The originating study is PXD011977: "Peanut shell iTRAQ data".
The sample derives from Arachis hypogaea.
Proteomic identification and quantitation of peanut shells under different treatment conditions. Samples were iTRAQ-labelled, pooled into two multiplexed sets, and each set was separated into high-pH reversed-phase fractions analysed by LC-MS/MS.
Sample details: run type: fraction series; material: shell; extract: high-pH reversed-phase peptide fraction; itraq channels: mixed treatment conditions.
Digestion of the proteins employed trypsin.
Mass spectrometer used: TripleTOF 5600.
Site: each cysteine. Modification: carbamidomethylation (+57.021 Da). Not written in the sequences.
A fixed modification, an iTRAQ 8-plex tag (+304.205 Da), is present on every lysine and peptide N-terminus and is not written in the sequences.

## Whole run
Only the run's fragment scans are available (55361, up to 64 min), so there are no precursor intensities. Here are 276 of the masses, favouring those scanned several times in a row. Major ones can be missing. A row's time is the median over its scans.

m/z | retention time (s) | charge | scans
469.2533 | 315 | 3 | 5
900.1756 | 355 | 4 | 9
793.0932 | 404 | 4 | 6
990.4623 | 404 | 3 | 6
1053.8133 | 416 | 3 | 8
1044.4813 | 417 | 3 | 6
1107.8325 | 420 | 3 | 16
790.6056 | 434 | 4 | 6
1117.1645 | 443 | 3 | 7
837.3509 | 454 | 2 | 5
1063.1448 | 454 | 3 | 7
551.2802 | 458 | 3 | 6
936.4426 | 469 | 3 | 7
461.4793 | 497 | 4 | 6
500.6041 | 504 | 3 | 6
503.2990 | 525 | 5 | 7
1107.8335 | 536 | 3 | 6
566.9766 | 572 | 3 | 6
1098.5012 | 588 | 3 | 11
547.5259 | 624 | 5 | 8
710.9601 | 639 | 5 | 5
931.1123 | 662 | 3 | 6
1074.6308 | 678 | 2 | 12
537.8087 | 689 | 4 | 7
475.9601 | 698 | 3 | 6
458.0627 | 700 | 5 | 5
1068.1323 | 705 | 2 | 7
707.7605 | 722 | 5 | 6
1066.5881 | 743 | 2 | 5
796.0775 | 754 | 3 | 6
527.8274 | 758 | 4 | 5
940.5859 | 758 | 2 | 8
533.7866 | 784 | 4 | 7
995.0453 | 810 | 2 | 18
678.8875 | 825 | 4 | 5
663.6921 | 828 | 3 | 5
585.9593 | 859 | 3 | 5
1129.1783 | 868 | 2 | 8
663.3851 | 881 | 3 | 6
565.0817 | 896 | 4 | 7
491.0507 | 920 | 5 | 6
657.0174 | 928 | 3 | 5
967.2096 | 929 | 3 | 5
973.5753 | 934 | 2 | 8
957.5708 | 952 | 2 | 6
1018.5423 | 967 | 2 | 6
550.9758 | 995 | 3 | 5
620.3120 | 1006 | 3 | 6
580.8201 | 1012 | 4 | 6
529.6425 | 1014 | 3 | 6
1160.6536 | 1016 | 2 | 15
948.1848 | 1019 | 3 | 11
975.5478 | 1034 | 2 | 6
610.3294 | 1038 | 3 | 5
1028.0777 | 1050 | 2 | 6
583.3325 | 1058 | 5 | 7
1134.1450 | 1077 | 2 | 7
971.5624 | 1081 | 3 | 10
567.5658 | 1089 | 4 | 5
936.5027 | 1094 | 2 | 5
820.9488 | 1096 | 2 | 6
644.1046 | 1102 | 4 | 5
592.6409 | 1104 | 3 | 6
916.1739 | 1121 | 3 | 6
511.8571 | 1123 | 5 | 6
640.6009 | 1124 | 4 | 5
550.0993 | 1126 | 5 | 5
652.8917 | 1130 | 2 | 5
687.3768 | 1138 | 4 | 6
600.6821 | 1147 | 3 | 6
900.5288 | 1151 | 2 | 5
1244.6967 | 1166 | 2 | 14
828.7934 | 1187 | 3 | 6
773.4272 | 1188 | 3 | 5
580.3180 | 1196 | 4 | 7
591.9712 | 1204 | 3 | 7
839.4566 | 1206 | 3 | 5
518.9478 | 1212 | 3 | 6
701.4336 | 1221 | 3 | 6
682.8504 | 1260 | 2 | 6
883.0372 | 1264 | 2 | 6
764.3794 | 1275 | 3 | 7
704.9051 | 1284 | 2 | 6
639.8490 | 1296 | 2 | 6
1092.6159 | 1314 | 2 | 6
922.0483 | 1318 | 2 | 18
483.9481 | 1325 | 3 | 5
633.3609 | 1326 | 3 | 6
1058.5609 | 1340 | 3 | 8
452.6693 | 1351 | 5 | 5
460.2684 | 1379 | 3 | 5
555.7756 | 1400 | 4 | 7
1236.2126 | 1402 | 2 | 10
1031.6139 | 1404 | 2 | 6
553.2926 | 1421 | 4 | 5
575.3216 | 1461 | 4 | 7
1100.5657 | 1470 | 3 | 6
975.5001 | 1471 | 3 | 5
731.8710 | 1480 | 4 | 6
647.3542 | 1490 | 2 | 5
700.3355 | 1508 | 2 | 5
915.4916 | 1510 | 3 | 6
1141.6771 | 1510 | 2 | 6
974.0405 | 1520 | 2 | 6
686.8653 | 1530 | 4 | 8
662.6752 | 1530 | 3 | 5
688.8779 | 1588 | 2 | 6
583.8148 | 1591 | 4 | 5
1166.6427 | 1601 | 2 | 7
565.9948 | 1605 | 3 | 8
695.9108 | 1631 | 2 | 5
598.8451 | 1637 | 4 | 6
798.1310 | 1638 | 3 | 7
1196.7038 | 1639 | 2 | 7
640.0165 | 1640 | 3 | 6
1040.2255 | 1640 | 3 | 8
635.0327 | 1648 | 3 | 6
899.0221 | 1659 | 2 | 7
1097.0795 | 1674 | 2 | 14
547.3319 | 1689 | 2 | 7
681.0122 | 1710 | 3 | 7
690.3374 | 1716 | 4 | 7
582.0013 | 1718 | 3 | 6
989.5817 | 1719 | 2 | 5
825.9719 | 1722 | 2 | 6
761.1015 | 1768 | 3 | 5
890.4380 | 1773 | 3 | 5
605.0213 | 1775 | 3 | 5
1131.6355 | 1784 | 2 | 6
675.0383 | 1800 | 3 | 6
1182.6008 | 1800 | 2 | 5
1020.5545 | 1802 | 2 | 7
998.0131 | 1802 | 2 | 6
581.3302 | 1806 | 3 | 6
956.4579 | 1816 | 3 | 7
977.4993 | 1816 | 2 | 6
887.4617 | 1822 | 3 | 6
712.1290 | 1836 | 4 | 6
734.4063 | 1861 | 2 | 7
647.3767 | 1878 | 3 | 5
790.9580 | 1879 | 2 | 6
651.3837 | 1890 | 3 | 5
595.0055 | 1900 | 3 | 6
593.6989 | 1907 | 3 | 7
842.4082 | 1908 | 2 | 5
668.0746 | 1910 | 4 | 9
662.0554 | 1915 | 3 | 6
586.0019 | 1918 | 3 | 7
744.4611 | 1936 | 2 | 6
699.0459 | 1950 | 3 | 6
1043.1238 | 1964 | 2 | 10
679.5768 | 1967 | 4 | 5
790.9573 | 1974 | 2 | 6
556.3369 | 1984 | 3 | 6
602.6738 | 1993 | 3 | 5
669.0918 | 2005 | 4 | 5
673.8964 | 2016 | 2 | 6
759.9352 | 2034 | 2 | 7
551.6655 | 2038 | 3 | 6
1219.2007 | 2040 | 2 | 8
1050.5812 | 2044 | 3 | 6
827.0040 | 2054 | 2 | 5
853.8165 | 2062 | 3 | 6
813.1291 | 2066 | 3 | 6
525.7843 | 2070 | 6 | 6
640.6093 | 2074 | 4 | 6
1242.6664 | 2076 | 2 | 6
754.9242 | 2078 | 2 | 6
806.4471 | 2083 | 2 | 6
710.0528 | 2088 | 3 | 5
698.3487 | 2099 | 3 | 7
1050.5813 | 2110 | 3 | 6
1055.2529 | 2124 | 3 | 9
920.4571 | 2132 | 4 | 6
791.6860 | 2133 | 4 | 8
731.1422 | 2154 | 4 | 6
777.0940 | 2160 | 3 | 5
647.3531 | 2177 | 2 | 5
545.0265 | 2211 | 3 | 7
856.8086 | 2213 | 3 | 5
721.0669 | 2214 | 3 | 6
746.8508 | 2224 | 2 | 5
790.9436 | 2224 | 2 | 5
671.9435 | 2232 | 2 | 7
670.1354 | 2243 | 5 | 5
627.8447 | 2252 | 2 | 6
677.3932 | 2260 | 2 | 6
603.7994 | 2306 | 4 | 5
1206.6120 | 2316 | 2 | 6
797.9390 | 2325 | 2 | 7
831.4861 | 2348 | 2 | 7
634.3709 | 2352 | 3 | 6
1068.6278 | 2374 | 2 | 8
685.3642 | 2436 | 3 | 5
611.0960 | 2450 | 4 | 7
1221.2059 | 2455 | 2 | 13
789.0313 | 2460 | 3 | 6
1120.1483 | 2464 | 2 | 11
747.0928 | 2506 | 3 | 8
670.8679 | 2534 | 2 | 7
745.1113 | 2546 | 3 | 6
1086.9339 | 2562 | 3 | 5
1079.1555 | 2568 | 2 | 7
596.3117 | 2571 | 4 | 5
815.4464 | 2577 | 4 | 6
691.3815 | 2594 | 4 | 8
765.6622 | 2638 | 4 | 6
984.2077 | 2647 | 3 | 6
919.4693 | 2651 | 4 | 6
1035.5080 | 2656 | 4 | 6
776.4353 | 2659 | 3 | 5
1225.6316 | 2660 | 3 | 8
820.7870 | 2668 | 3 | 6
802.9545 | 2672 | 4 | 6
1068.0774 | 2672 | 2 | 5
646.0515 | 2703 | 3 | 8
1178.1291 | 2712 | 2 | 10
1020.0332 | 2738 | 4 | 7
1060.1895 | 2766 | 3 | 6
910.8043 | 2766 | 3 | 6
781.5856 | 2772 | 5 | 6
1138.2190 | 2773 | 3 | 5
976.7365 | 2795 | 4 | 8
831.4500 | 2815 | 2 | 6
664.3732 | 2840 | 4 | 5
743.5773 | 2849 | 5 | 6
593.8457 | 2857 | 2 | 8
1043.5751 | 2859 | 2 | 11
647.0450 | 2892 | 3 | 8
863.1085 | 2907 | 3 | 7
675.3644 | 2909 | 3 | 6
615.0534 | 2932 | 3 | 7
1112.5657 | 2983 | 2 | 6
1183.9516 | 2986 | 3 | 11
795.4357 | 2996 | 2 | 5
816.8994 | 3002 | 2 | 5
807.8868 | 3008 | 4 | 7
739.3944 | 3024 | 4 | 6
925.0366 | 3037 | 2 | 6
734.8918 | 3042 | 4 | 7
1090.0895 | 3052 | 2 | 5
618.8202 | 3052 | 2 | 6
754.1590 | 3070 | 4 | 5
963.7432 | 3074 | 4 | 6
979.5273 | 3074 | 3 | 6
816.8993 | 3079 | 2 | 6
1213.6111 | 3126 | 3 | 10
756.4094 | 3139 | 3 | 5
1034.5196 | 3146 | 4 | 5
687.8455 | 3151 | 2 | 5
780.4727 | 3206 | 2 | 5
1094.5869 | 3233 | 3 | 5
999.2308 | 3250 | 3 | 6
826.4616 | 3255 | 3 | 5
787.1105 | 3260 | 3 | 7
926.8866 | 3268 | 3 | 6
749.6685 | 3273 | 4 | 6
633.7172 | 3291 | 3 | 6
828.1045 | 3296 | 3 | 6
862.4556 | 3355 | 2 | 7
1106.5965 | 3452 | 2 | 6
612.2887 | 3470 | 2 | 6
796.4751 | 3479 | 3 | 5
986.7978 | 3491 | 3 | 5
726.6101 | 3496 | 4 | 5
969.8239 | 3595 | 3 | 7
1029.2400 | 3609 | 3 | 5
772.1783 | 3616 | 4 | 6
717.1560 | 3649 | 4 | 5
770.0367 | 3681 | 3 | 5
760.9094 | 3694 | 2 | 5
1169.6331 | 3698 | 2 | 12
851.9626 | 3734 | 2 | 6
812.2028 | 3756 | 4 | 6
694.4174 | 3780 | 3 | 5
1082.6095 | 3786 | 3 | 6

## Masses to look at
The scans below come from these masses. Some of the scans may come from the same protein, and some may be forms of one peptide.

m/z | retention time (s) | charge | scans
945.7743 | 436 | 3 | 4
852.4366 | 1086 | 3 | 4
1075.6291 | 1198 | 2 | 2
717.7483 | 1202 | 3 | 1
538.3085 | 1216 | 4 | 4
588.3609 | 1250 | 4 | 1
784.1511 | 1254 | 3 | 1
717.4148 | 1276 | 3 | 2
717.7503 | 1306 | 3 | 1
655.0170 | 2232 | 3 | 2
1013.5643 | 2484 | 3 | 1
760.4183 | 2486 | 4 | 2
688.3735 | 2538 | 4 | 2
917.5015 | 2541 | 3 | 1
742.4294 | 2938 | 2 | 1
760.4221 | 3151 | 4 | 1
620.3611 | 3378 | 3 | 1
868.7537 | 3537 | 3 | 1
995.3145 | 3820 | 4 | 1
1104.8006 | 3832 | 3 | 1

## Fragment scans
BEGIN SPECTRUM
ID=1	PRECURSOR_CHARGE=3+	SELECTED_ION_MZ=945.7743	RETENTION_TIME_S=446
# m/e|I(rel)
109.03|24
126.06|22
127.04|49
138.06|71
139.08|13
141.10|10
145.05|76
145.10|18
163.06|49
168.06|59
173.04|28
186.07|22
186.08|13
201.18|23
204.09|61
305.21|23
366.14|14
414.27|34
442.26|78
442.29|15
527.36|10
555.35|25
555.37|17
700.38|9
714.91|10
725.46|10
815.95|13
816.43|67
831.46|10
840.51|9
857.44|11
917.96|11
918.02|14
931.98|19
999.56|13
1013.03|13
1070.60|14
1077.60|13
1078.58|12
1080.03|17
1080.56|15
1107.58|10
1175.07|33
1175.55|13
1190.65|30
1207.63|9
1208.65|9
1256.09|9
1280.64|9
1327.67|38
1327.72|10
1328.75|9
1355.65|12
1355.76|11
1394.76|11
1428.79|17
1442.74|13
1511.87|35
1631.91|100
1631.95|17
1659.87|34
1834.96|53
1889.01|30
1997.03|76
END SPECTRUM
Fragment ions: no ion series assigned
Candidate: none found

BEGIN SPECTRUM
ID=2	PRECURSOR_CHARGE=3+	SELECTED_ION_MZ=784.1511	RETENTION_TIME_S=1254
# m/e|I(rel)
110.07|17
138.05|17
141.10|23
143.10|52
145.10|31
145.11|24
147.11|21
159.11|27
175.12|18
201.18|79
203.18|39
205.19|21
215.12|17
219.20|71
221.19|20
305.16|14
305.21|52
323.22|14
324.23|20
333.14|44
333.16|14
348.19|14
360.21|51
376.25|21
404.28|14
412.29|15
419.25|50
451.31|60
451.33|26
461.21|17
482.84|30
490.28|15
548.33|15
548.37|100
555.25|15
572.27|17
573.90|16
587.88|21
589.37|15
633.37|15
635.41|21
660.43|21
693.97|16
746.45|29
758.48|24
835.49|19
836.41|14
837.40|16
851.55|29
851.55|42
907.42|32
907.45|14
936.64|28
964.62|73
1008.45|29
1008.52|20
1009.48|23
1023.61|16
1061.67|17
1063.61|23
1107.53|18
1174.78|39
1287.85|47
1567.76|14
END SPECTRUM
Fragment ions: 305.21: intact tag | 324.23: IPI internal | 419.25: b1 | 548.37: y2 | 635.41: y3 | 693.97: b7++ | 758.48: b8++ | 835.49: y5 | 851.55: b2 | 936.64: a3 | 964.62: b3 | 1063.61: y7 | 1174.78: b5 | 1287.85: b6
Candidate: NKIPILVEAESPK
Confidence: confident, 99%

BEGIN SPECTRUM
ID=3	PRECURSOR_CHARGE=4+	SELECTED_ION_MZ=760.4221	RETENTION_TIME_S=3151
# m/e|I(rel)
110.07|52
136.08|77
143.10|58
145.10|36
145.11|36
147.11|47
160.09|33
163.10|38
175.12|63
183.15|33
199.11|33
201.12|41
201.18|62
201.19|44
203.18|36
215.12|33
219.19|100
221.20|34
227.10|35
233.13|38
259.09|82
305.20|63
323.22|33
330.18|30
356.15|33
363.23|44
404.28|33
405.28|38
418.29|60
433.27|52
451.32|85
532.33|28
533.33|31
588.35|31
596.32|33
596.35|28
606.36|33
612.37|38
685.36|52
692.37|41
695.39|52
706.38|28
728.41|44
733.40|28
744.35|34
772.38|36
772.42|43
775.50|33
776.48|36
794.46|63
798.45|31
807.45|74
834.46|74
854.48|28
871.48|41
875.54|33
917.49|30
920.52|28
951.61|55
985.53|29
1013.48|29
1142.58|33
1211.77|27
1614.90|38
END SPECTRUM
Fragment ions: 175.12: y1 | 685.36: y6 | 728.41: b7++ | 772.38: y7 | 798.45: b9-H2O++ | 807.45: b9++ | 871.48: y8 | 951.61: b3 | 1142.58: y11 | 1211.77: b5
Candidate: KVDLFEN(deam)GTIAVAEAVSPELGNR
Confidence: probable, 85%

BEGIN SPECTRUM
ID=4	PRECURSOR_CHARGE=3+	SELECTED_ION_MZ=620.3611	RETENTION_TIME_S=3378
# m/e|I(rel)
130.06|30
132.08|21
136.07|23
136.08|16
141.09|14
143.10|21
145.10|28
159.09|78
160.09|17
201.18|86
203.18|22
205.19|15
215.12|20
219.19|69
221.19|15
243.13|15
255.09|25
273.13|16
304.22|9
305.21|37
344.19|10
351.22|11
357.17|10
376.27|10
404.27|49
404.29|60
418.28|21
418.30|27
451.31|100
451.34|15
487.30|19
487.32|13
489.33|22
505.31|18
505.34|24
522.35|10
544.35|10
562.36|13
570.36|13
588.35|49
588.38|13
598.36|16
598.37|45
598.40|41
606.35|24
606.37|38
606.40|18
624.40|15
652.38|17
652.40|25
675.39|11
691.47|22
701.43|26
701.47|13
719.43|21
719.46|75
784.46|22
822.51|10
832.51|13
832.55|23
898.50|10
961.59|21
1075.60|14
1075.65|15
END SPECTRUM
Fragment ions: 159.09: imm(W) | 305.21: intact tag | 404.29: b1 | 451.31: y1 | 487.32: b2-H2O | 505.34: b2 | 588.35: b3-H2O | 598.40: y2 | 606.37: b3 | 691.47: a4 | 701.47: b4-H2O | 719.46: b4 | 784.46: y3 | 832.55: b5 | 898.50: y4 | 961.59: b6 | 1075.65: b7
Candidate: VTTLLENWFK
Confidence: confident, 99%

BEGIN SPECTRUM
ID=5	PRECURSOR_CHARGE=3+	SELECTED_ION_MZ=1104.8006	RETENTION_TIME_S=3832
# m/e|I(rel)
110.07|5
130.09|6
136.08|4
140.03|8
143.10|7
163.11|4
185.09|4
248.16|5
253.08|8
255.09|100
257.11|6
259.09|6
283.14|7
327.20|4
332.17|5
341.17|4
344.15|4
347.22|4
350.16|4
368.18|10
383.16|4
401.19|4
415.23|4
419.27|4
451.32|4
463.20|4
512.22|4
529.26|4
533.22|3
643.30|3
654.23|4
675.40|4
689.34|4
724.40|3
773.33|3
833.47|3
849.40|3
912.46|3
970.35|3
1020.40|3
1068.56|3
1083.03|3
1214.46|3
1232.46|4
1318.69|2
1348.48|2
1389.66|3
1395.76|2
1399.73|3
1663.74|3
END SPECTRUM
Fragment ions: no ion series assigned
Candidate: unassigned

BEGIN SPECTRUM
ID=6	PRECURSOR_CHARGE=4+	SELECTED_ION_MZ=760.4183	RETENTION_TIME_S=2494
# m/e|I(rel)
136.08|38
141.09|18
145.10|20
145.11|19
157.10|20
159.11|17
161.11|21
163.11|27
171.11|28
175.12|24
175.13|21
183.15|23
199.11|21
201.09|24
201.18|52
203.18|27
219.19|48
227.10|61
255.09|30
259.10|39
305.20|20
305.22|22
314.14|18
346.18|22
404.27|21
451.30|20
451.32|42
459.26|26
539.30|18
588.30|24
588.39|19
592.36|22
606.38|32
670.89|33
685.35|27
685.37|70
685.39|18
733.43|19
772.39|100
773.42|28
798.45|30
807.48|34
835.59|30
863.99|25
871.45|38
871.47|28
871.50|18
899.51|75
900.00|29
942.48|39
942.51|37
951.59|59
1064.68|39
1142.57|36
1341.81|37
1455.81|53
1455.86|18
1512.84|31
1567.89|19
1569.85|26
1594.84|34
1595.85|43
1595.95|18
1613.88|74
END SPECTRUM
Same precursor as scan 3, but 11 min earlier. Shared peaks include that scan's b3, y1, y6, y7, y8 and y11.
Fragment ions: 175.12: y1 | 346.18: y3 | 459.26: y4 | 588.30: y5 | 606.38: b5++ | 670.89: b6++ | 685.37: y6 | 772.39: y7 | 798.45: b9-H2O++ | 863.99: b10++ | 871.47: y8 | 899.51: b11++ | 942.51: y9 | 951.59: b3 | 1064.68: b4 | 1142.57: y11 | 1455.81: b7 | 1512.84: b8 | 1595.85: b9-H2O | 1613.88: b9
Candidate: KVDLFEN(deam)GTIAVAEAVSPELGNR
Confidence: confident, 98%

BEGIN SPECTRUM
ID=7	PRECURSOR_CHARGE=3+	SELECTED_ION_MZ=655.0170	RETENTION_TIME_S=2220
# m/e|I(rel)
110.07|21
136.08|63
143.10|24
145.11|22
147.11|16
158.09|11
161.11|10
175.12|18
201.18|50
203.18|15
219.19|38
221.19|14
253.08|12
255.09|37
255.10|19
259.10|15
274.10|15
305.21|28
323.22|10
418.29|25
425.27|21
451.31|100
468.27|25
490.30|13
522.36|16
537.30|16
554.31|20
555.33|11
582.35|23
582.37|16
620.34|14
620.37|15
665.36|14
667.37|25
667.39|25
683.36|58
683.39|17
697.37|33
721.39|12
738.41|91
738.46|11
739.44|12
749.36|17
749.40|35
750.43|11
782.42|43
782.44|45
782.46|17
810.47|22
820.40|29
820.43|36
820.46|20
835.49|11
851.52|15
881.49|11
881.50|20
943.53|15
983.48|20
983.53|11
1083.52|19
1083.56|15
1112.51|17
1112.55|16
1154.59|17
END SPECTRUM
Fragment ions: 110.07: imm(H) | 136.08: imm(Y) | 158.09: y1-NH3 | 175.12: y1 | 305.21: intact tag | 418.29: b1 | 425.27: y3 | 554.31: y4 | 620.34: b3 | 667.39: y5 | 721.39: y6-NH3 | 738.41: y6 | 749.40: b4 | 820.43: b5 | 851.52: y7 | 983.48: b6 | 1112.55: b7
Candidate: LSDEAYEIALEHIR
Confidence: confident, 99%

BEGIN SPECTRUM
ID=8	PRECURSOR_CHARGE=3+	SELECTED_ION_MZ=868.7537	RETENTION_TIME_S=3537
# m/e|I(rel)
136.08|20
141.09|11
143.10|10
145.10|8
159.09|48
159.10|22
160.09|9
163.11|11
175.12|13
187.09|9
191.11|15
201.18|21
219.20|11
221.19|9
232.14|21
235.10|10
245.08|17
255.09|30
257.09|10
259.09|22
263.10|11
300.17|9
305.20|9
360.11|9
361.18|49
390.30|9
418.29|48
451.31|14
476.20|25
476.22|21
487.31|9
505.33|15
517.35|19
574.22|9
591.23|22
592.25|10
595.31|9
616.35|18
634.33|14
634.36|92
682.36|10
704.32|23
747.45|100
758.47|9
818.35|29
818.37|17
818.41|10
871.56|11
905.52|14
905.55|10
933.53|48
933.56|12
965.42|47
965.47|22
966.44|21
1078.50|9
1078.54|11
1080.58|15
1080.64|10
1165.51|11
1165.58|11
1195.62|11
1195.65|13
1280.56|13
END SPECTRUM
Fragment ions: 159.09: imm(W) | 232.14: y2 | 235.10: FD-CO internal | 263.10: FD internal | 300.17: LW internal | 361.18: y3 | 390.30: a1 | 418.29: b1 | 476.20: y4 | 487.31: b2-H2O | 505.33: b2 | 574.22: y5-NH3 | 591.23: y5 | 616.35: b3-H2O | 634.36: b3 | 704.32: y6 | 747.45: b4 | 818.37: y7 | 933.53: b5 | 965.42: y8 | 1078.50: y9 | 1080.58: b6 | 1195.62: b7 | 1280.56: y11
Candidate: LSELWFDEDSLFNLDDEGR
Confidence: confident, 99%

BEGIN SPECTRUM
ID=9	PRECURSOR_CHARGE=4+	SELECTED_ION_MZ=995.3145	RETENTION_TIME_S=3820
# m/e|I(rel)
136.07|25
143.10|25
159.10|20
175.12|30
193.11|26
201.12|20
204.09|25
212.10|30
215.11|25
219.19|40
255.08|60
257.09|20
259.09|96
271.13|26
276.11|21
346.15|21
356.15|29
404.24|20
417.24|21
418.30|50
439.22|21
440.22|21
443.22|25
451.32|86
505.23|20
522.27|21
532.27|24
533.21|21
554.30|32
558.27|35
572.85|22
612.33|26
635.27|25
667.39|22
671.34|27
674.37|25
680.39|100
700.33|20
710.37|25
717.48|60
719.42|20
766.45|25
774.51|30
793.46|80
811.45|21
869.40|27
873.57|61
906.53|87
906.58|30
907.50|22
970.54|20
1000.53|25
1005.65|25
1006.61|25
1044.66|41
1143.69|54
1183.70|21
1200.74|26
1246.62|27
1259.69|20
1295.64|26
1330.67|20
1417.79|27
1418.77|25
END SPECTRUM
Fragment ions: 418.30: b1 | 451.32: y1 | 680.39: y3 | 717.48: b4 | 774.51: b5 | 793.46: y4 | 873.57: b6 | 1143.69: b9 | 1183.70: b10-NH3 | 1200.74: b10 | 1418.77: b12
Candidate: ISVIGVGNVGM(ox)AIAQTILTQDLTDELVLIDNK
Confidence: probable, 90%

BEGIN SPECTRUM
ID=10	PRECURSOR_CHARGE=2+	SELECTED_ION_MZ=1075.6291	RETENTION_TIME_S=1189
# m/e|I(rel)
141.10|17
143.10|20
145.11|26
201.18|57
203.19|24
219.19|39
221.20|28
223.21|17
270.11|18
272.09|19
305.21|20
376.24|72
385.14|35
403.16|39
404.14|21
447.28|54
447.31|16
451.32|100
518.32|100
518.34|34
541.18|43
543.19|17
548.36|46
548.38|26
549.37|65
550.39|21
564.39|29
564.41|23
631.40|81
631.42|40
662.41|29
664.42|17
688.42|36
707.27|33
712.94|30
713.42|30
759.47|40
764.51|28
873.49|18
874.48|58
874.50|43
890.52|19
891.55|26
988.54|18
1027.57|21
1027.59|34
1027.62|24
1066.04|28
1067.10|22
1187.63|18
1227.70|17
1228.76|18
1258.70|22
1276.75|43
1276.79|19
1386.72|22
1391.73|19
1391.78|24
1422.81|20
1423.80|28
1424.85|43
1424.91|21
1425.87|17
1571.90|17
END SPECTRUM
Fragment ions: 305.21: intact tag | 376.24: b1 | 447.28: b2 | 451.32: y1 | 518.32: b3 | 564.41: y2 | 631.40: b4 | 688.42: b5 | 759.47: b6 | 764.51: y4 | 874.50: b7 | 988.54: b8 | 1067.10: parent-NH3++ | 1187.63: b10 | 1276.75: y9 | 1386.72: b12 | 1391.78: y10
Candidate: AAAIGAN(deam)NQAAQSILK
Confidence: confident, 98%

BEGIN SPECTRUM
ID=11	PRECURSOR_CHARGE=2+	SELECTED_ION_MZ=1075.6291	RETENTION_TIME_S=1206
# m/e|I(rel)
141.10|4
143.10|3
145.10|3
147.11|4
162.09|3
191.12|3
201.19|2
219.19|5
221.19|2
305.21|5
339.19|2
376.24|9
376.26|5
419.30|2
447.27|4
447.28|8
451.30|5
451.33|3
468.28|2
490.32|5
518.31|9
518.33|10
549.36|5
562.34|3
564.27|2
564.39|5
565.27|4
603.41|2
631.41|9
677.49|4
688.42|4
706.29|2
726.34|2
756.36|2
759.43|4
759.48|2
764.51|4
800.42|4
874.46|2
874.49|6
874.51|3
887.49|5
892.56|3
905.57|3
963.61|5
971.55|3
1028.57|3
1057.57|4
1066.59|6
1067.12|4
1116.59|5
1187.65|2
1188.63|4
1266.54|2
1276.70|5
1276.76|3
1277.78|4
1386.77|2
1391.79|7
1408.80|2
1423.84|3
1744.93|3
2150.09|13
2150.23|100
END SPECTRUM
The same precursor as scan 10 and at about the same time. Recurring here: scan 10's b4, b5, b6, b7, b10, y4, y9 and y10.
Fragment ions: 376.26: b1 | 447.28: b2 | 490.32: a3 | 518.33: b3 | 564.39: y2 | 603.41: a4 | 631.41: b4 | 677.49: y3 | 688.42: b5 | 759.48: b6 | 764.51: y4 | 874.49: b7 | 963.61: y6 | 1067.12: parent-NH3++ | 1116.59: b9 | 1187.65: b10 | 1276.76: y9 | 1391.79: y10 | 2150.23: parent
Candidate: AAAIGAN(deam)NQAAQSILK
Confidence: confident, 99%

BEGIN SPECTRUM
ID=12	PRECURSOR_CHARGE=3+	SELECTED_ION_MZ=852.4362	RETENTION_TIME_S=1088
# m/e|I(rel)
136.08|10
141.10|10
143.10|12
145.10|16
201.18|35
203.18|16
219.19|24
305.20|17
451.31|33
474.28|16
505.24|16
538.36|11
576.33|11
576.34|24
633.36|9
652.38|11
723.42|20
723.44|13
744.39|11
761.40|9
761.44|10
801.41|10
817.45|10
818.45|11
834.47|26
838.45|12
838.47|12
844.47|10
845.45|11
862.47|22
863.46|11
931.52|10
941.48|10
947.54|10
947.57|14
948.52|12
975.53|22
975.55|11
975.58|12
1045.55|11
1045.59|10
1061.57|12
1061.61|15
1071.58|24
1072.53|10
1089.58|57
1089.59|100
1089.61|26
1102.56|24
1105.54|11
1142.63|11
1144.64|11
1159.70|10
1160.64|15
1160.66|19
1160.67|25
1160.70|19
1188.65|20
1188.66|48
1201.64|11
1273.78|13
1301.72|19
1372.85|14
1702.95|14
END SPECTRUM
Fragment ions: no ion series assigned
Candidate: none found

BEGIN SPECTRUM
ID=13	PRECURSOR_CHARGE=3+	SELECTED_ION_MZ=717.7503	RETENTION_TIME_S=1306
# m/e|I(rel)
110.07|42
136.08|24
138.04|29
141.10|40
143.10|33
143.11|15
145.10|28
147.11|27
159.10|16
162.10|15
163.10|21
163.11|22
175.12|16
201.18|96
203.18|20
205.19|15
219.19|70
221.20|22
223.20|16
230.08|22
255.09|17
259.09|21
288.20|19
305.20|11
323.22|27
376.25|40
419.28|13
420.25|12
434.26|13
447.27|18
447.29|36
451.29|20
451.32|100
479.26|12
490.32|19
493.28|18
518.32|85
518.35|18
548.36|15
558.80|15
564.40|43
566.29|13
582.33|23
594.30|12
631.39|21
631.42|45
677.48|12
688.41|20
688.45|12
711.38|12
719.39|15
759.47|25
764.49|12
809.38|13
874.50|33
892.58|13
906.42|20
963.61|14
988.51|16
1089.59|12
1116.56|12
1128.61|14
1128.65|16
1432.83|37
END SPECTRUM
Fragment ions: 376.25: b1 | 447.29: b2 | 451.32: y1 | 490.32: a3 | 518.32: b3 | 564.40: y2 | 631.42: b4 | 677.48: y3 | 759.47: b6 | 874.50: b7 | 892.58: y5 | 963.61: y6
Candidate: AAAIGAN(deam)NQAAQSILK at M+1
Confidence: probable, 85%

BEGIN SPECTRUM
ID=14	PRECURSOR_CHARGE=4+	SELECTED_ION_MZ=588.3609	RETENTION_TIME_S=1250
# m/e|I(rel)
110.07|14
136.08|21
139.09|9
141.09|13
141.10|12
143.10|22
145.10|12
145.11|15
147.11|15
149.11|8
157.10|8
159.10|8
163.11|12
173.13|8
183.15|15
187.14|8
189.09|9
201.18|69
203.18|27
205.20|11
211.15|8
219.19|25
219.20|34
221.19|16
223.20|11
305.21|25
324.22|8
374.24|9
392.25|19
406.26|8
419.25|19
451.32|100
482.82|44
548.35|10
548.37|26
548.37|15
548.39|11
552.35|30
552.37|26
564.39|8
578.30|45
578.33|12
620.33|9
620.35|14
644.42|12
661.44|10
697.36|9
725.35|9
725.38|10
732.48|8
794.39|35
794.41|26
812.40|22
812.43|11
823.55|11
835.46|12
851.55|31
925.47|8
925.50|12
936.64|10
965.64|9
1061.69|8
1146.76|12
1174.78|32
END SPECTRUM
The same neutral mass as scan 2, at another charge and at about the same time. The peaks in common include that scan's b1, b2, b5 and y2.
Fragment ions: 305.21: intact tag | 324.22: IPI internal | 419.25: b1 | 451.32: y1 | 482.82: b3++ | 548.37: y2 | 644.42: b6++ | 823.55: a2 | 851.55: b2 | 936.64: a3 | 1061.69: b4 | 1174.78: b5
Candidate: NKIPILVEAESPK
Confidence: confident, 99%

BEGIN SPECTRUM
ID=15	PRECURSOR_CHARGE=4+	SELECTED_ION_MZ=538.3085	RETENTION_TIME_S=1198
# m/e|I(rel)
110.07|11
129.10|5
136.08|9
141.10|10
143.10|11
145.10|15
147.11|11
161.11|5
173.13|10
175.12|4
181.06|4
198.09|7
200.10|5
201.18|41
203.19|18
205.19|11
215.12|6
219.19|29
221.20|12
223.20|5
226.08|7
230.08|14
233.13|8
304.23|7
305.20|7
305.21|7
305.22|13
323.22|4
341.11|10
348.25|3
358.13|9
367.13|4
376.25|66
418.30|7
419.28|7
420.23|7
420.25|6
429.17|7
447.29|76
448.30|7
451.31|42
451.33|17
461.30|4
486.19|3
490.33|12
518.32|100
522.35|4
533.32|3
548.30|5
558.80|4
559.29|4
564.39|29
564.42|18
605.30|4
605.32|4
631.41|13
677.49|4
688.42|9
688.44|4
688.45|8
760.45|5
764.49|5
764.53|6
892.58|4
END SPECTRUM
Fragment ions: 200.10: QA internal | 230.08: N(deam)N internal | 305.21: intact tag | 358.13: N(deam)NQ internal | 376.25: b1 | 447.29: b2 | 451.31: y1 | 490.33: a3 | 518.32: b3 | 564.39: y2 | 631.41: b4 | 677.49: y3 | 688.42: b5 | 764.53: y4 | 892.58: y5
Candidate: AAAIGAN(deam)NQAAQSILK
Confidence: possible, 40%
Runners-up: AAAIGANN(deam)QAAQSILK - unlikely, 35%; AAAIGANNQ(deam)AAQSILK - unlikely, 10%
Same sequence; the site is what is uncertain.

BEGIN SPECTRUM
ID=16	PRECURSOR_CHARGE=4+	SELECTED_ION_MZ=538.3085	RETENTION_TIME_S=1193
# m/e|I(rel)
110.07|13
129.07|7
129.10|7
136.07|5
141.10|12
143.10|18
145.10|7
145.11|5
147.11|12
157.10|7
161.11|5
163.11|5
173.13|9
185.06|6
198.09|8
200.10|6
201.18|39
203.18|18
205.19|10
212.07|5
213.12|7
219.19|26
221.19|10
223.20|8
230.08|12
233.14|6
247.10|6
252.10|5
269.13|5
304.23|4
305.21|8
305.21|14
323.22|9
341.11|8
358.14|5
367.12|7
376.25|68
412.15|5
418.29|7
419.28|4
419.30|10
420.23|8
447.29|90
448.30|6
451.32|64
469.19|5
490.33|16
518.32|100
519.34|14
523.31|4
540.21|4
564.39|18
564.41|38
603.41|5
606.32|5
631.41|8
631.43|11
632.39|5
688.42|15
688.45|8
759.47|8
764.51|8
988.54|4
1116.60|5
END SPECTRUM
The same neutral mass as scan 10, at another charge and at about the same time. A modification may sit on another residue here, which would move the fragments between the two sites. The peaks in common include scan 10's b3, b4, b5, b6, b8, y1, y2 and y4.
Fragment ions: 200.10: QA internal | 230.08: NN(deam) internal | 376.25: b1 | 419.30: a2 | 447.29: b2 | 451.32: y1 | 490.33: a3 | 518.32: b3 | 564.41: y2 | 603.41: a4 | 631.41: b4 | 688.42: b5 | 759.47: b6 | 764.51: y4 | 988.54: b8 | 1116.60: b9
Candidate: AAAIGANN(deam)QAAQSILK
Confidence: possible, 50%
Runners-up: AAAIGAN(deam)NQAAQSILK - possible, 40%
Same sequence; the site is what is uncertain.

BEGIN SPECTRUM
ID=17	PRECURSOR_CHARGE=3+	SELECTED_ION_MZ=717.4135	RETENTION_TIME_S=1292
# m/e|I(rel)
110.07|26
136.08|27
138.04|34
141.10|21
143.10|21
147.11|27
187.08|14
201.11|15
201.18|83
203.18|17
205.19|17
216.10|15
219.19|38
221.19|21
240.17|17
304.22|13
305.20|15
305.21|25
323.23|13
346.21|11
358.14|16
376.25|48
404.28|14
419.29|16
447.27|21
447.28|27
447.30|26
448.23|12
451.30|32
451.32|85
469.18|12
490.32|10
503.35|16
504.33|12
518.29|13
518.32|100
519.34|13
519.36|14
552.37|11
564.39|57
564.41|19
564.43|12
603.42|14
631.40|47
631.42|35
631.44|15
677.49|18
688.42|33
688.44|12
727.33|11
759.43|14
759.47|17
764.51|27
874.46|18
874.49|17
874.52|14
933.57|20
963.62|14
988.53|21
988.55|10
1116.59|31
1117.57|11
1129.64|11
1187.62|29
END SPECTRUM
Same neutral mass as scan 10, at another charge, but 2 min later. Recurring here: that scan's b2, b3, b6, b7, b8, b10, y1 and y4.
Fragment ions: 376.25: b1 | 419.29: a2 | 447.28: b2 | 451.32: y1 | 490.32: a3 | 518.32: b3 | 564.39: y2 | 631.42: b4 | 677.49: y3 | 688.44: b5 | 759.47: b6 | 764.51: y4 | 874.49: b7 | 963.62: y6 | 988.53: b8 | 1116.59: b9 | 1187.62: b10
Candidate: AAAIGAN(deam)NQAAQSILK
Confidence: probable, 90%
Runners-up: AAAIGANN(deam)QAAQSILK - unlikely, 5%
Same sequence; the site is what is uncertain.

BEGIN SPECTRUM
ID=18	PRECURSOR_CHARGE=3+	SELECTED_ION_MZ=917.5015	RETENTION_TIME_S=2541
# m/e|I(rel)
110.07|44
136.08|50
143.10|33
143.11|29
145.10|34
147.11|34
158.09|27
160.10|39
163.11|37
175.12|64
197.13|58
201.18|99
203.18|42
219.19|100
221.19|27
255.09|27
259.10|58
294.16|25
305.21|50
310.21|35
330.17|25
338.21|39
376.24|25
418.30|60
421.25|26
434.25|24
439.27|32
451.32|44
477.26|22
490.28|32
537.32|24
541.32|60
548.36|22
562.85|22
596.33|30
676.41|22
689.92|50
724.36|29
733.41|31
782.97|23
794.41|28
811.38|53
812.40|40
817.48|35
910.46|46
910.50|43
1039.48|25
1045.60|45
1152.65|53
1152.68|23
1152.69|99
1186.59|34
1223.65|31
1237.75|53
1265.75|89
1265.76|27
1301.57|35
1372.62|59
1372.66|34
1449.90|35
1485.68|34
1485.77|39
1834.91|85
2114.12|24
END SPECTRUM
Fragment ions: 136.08: imm(Y) | 158.09: y1-NH3 | 175.12: y1 | 305.21: intact tag | 541.32: b5++ | 689.92: b8++ | 724.36: y6 | 782.97: b10++ | 811.38: y7 | 910.46: y8 | 1152.68: b6 | 1186.59: y10 | 1265.76: b7 | 1372.66: y12 | 1449.90: b9
Candidate: KGTGEALLADFEVSEGIYSR
Confidence: confident, 99%

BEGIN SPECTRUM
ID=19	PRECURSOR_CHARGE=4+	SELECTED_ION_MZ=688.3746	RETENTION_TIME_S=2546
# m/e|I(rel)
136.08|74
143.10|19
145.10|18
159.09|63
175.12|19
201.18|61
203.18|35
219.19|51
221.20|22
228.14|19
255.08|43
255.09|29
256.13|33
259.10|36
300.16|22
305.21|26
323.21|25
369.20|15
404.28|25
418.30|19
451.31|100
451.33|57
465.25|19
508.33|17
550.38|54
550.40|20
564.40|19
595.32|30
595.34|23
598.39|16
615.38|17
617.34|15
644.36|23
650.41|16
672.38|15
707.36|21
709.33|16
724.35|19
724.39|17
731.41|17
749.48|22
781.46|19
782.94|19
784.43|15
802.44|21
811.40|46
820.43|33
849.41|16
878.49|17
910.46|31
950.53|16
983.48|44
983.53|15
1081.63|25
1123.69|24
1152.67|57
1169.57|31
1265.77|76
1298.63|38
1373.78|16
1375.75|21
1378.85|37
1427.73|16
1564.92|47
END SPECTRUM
The same neutral mass as scan 18, in a different charge state and at about the same time. Shared peaks include that scan's b6, b7, y1, y6, y7 and y8.
Fragment ions: 136.08: imm(Y) | 175.12: y1 | 595.32: y5 | 724.35: y6 | 811.40: y7 | 910.46: y8 | 1081.63: b5 | 1152.67: b6 | 1169.57: y10-NH3 | 1265.77: b7 | 1375.75: parent++ | 1378.85: b8 | 1564.92: b10
Candidate: KGTGEALLADFEVSEGIYSR
Confidence: confident, 99%

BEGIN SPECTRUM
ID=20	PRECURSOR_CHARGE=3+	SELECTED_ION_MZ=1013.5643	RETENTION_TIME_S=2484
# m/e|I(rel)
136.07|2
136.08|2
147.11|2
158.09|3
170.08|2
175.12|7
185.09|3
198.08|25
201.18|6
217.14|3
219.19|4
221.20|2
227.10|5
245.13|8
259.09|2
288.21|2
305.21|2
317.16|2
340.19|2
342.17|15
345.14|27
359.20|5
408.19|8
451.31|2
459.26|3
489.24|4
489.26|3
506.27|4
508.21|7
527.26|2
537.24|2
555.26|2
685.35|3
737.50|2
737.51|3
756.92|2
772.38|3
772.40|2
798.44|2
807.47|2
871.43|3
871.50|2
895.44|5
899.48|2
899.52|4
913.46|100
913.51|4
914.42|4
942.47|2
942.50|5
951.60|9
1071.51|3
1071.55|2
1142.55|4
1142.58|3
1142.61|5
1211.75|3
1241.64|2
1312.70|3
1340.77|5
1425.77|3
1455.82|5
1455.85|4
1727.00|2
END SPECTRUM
Same neutral mass as scan 3, in a different charge state, but 11 min earlier. Recurring here: scan 3's b3, b5, b9++, y1, y6, y7 and y11.
Fragment ions: 158.09: y1-NH3 | 175.12: y1 | 527.26: y10-H2O++ | 685.35: y6 | 737.51: b1 | 756.92: b8++ | 772.40: y7 | 798.44: b9-H2O++ | 807.47: b9++ | 899.52: b11++ | 942.50: y9 | 951.60: b3 | 1071.55: y10 | 1142.58: y11 | 1211.75: b5 | 1241.64: y12 | 1312.70: y13 | 1425.77: y14 | 1455.82: b7 | 1727.00: b10
Candidate: KVDLFEN(deam)GTIAVAEAVSPELGNR
Confidence: probable, 95%

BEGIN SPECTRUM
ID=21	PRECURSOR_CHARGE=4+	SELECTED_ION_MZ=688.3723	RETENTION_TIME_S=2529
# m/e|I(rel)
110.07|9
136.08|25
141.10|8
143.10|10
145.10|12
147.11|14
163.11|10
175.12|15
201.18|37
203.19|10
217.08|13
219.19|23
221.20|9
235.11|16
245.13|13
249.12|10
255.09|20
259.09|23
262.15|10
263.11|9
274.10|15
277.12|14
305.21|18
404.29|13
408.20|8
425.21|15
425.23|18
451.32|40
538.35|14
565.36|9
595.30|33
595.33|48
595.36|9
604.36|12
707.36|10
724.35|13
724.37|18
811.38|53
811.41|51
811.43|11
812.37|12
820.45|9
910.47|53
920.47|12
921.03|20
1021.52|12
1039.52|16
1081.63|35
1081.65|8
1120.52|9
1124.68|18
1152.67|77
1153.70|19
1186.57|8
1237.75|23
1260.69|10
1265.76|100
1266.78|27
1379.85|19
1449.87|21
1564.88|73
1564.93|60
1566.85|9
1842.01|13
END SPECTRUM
The same precursor as scan 19 and at about the same time. The peaks in common include scan 19's b5, b6, b7, b10, y1, y5, y7 and y8.
Fragment ions: 136.08: imm(Y) | 175.12: y1 | 245.13: y2-NH3 | 262.15: y2 | 274.10: SEG internal | 305.21: intact tag | 595.33: y5 | 724.37: y6 | 811.41: y7 | 910.47: y8 | 921.03: b12++ | 1021.52: y9-H2O | 1039.52: y9 | 1081.65: b5 | 1152.67: b6 | 1186.57: y10 | 1265.76: b7 | 1449.87: b9 | 1564.93: b10
Candidate: KGTGEALLADFEVSEGIYSR
Confidence: confident, 99%

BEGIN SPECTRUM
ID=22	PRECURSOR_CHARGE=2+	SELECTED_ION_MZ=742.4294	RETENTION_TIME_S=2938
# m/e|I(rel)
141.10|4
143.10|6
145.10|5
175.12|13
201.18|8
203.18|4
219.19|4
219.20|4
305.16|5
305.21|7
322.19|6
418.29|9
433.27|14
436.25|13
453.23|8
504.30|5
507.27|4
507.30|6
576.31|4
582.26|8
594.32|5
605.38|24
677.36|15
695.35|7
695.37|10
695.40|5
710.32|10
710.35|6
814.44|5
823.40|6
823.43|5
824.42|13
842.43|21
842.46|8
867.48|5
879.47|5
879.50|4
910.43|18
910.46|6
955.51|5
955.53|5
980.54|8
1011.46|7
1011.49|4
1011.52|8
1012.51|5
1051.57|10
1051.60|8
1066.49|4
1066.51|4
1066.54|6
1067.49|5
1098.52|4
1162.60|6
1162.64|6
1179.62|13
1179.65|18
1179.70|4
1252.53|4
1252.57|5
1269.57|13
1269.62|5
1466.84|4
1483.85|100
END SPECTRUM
Fragment ions: 175.12: y1 | 305.16: y2-NH3 | 322.19: y2 | 433.27: b1 | 504.30: b2 | 605.38: y5 | 867.48: y7 | 879.50: b5 | 1051.60: y9 | 1483.85: parent
Candidate: QALFDLAVFR
Confidence: probable, 90%
Probable second peptide in the scan: MASTFIGNSTSIQEMFR/3 at m/z 742.04, with 453.23: y3 | 594.32: b3 | 695.37: b4 | 842.43: b5 | 1011.49: y8

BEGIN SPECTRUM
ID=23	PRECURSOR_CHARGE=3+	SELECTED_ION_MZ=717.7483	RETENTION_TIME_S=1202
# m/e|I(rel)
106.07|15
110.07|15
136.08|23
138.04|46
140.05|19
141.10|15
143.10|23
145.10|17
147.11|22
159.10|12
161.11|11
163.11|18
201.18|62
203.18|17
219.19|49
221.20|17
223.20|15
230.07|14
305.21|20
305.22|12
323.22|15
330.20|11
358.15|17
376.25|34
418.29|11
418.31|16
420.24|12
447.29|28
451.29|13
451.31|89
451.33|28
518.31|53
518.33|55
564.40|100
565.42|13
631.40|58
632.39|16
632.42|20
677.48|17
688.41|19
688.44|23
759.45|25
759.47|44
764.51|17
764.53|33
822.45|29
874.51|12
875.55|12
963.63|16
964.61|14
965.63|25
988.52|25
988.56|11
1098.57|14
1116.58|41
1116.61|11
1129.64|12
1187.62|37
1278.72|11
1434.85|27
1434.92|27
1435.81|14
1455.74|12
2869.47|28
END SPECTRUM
Compared with scan 10, the neutral mass is about 0.98 Da heavier. The peaks in common include that scan's b2, b3, b4, b6, b8, b10, y1 and y2.
Fragment ions: 230.07: NN(deam) internal | 376.25: b1 | 447.29: b2 | 451.31: y1 | 518.31: y7++ | 518.33: b3 | 564.40: y2 | 631.40: b4 | 677.48: y3 | 688.44: b5 | 759.47: b6 | 764.53: y4 | 875.55: y5-H2O | 964.61: y6 | 988.52: b8 | 1098.57: b9-H2O | 1116.58: b9 | 1187.62: b10 | 1278.72: y9
Candidate: AAAIGANN(deam)QAAQ(deam)SILK
Confidence: likely, 70%
Runners-up: AAAIGAN(deam)NQAAQSILK at M+1 - unlikely, 25%

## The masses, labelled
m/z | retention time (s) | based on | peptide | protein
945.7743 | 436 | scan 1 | unknown | -
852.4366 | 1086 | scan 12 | unknown | -
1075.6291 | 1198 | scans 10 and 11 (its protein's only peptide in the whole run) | AAAIGAN(deam)NQAAQSILK | Proteasome subunit alpha type (A0A444ZK37) (rests on one peptide)
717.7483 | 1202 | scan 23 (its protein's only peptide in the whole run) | AAAIGANN(deam)QAAQ(deam)SILK (modification uncertain) | Proteasome subunit alpha type (A0A444ZK37) (rests on one peptide)
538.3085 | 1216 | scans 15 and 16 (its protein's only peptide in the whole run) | AAAIGANN(deam)QAAQSILK (site uncertain) | Proteasome subunit alpha type (A0A444ZK37) (rests on one peptide)
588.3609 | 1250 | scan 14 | NKIPILVEAESPK | Carbohydrate kinase PfkB domain-containing protein (A0A445CPX0)
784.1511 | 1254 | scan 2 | NKIPILVEAESPK | Carbohydrate kinase PfkB domain-containing protein (A0A445CPX0)
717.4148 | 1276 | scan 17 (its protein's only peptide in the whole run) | AAAIGAN(deam)NQAAQSILK (site uncertain) | Proteasome subunit alpha type (A0A444ZK37) (rests on one peptide)
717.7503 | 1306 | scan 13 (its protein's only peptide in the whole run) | AAAIGAN(deam)NQAAQSILK at M+1 | Proteasome subunit alpha type (A0A444ZK37) (rests on one peptide)
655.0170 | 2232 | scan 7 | LSDEAYEIALEHIR | AAA+ ATPase domain-containing protein (A0A445DI38)
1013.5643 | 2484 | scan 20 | KVDLFEN(deam)GTIAVAEAVSPELGNR | AAA+ ATPase domain-containing protein (A0A445DI38)
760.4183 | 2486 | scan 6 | KVDLFEN(deam)GTIAVAEAVSPELGNR | AAA+ ATPase domain-containing protein (A0A445DI38)
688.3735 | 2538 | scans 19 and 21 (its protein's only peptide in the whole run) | KGTGEALLADFEVSEGIYSR | Prefoldin subunit 3 (A0A445AWC4) (rests on one peptide)
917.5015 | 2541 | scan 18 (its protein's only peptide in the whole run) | KGTGEALLADFEVSEGIYSR | Prefoldin subunit 3 (A0A445AWC4) (rests on one peptide)
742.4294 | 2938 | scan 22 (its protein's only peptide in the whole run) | QALFDLAVFR | Serine protease (A0A444Z9A2) (rests on one peptide)
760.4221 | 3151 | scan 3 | KVDLFEN(deam)GTIAVAEAVSPELGNR | AAA+ ATPase domain-containing protein (A0A445DI38)
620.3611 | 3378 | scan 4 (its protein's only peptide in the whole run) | VTTLLENWFK | Acetyltransferase (A0A445C5Q5) (rests on one peptide)
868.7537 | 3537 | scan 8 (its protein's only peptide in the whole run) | LSELWFDEDSLFNLDDEGR | SWI/SNF-like complex subunit BAF250 C-terminal domain-containing protein (A0A445EF83) (rests on one peptide)
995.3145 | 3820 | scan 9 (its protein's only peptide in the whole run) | ISVIGVGNVGM(ox)AIAQTILTQDLTDELVLIDNK | L-lactate dehydrogenase (A0A445ERK3) (rests on one peptide)
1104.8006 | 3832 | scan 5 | unknown | -

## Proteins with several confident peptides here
- Scans 3, 6, 7 and 20: 2 peptides of AAA+ ATPase domain-containing protein (Ahy_A04g020591, A0A445DI38). These scans cover residues 111-133 and 629-642 of its 692 residues.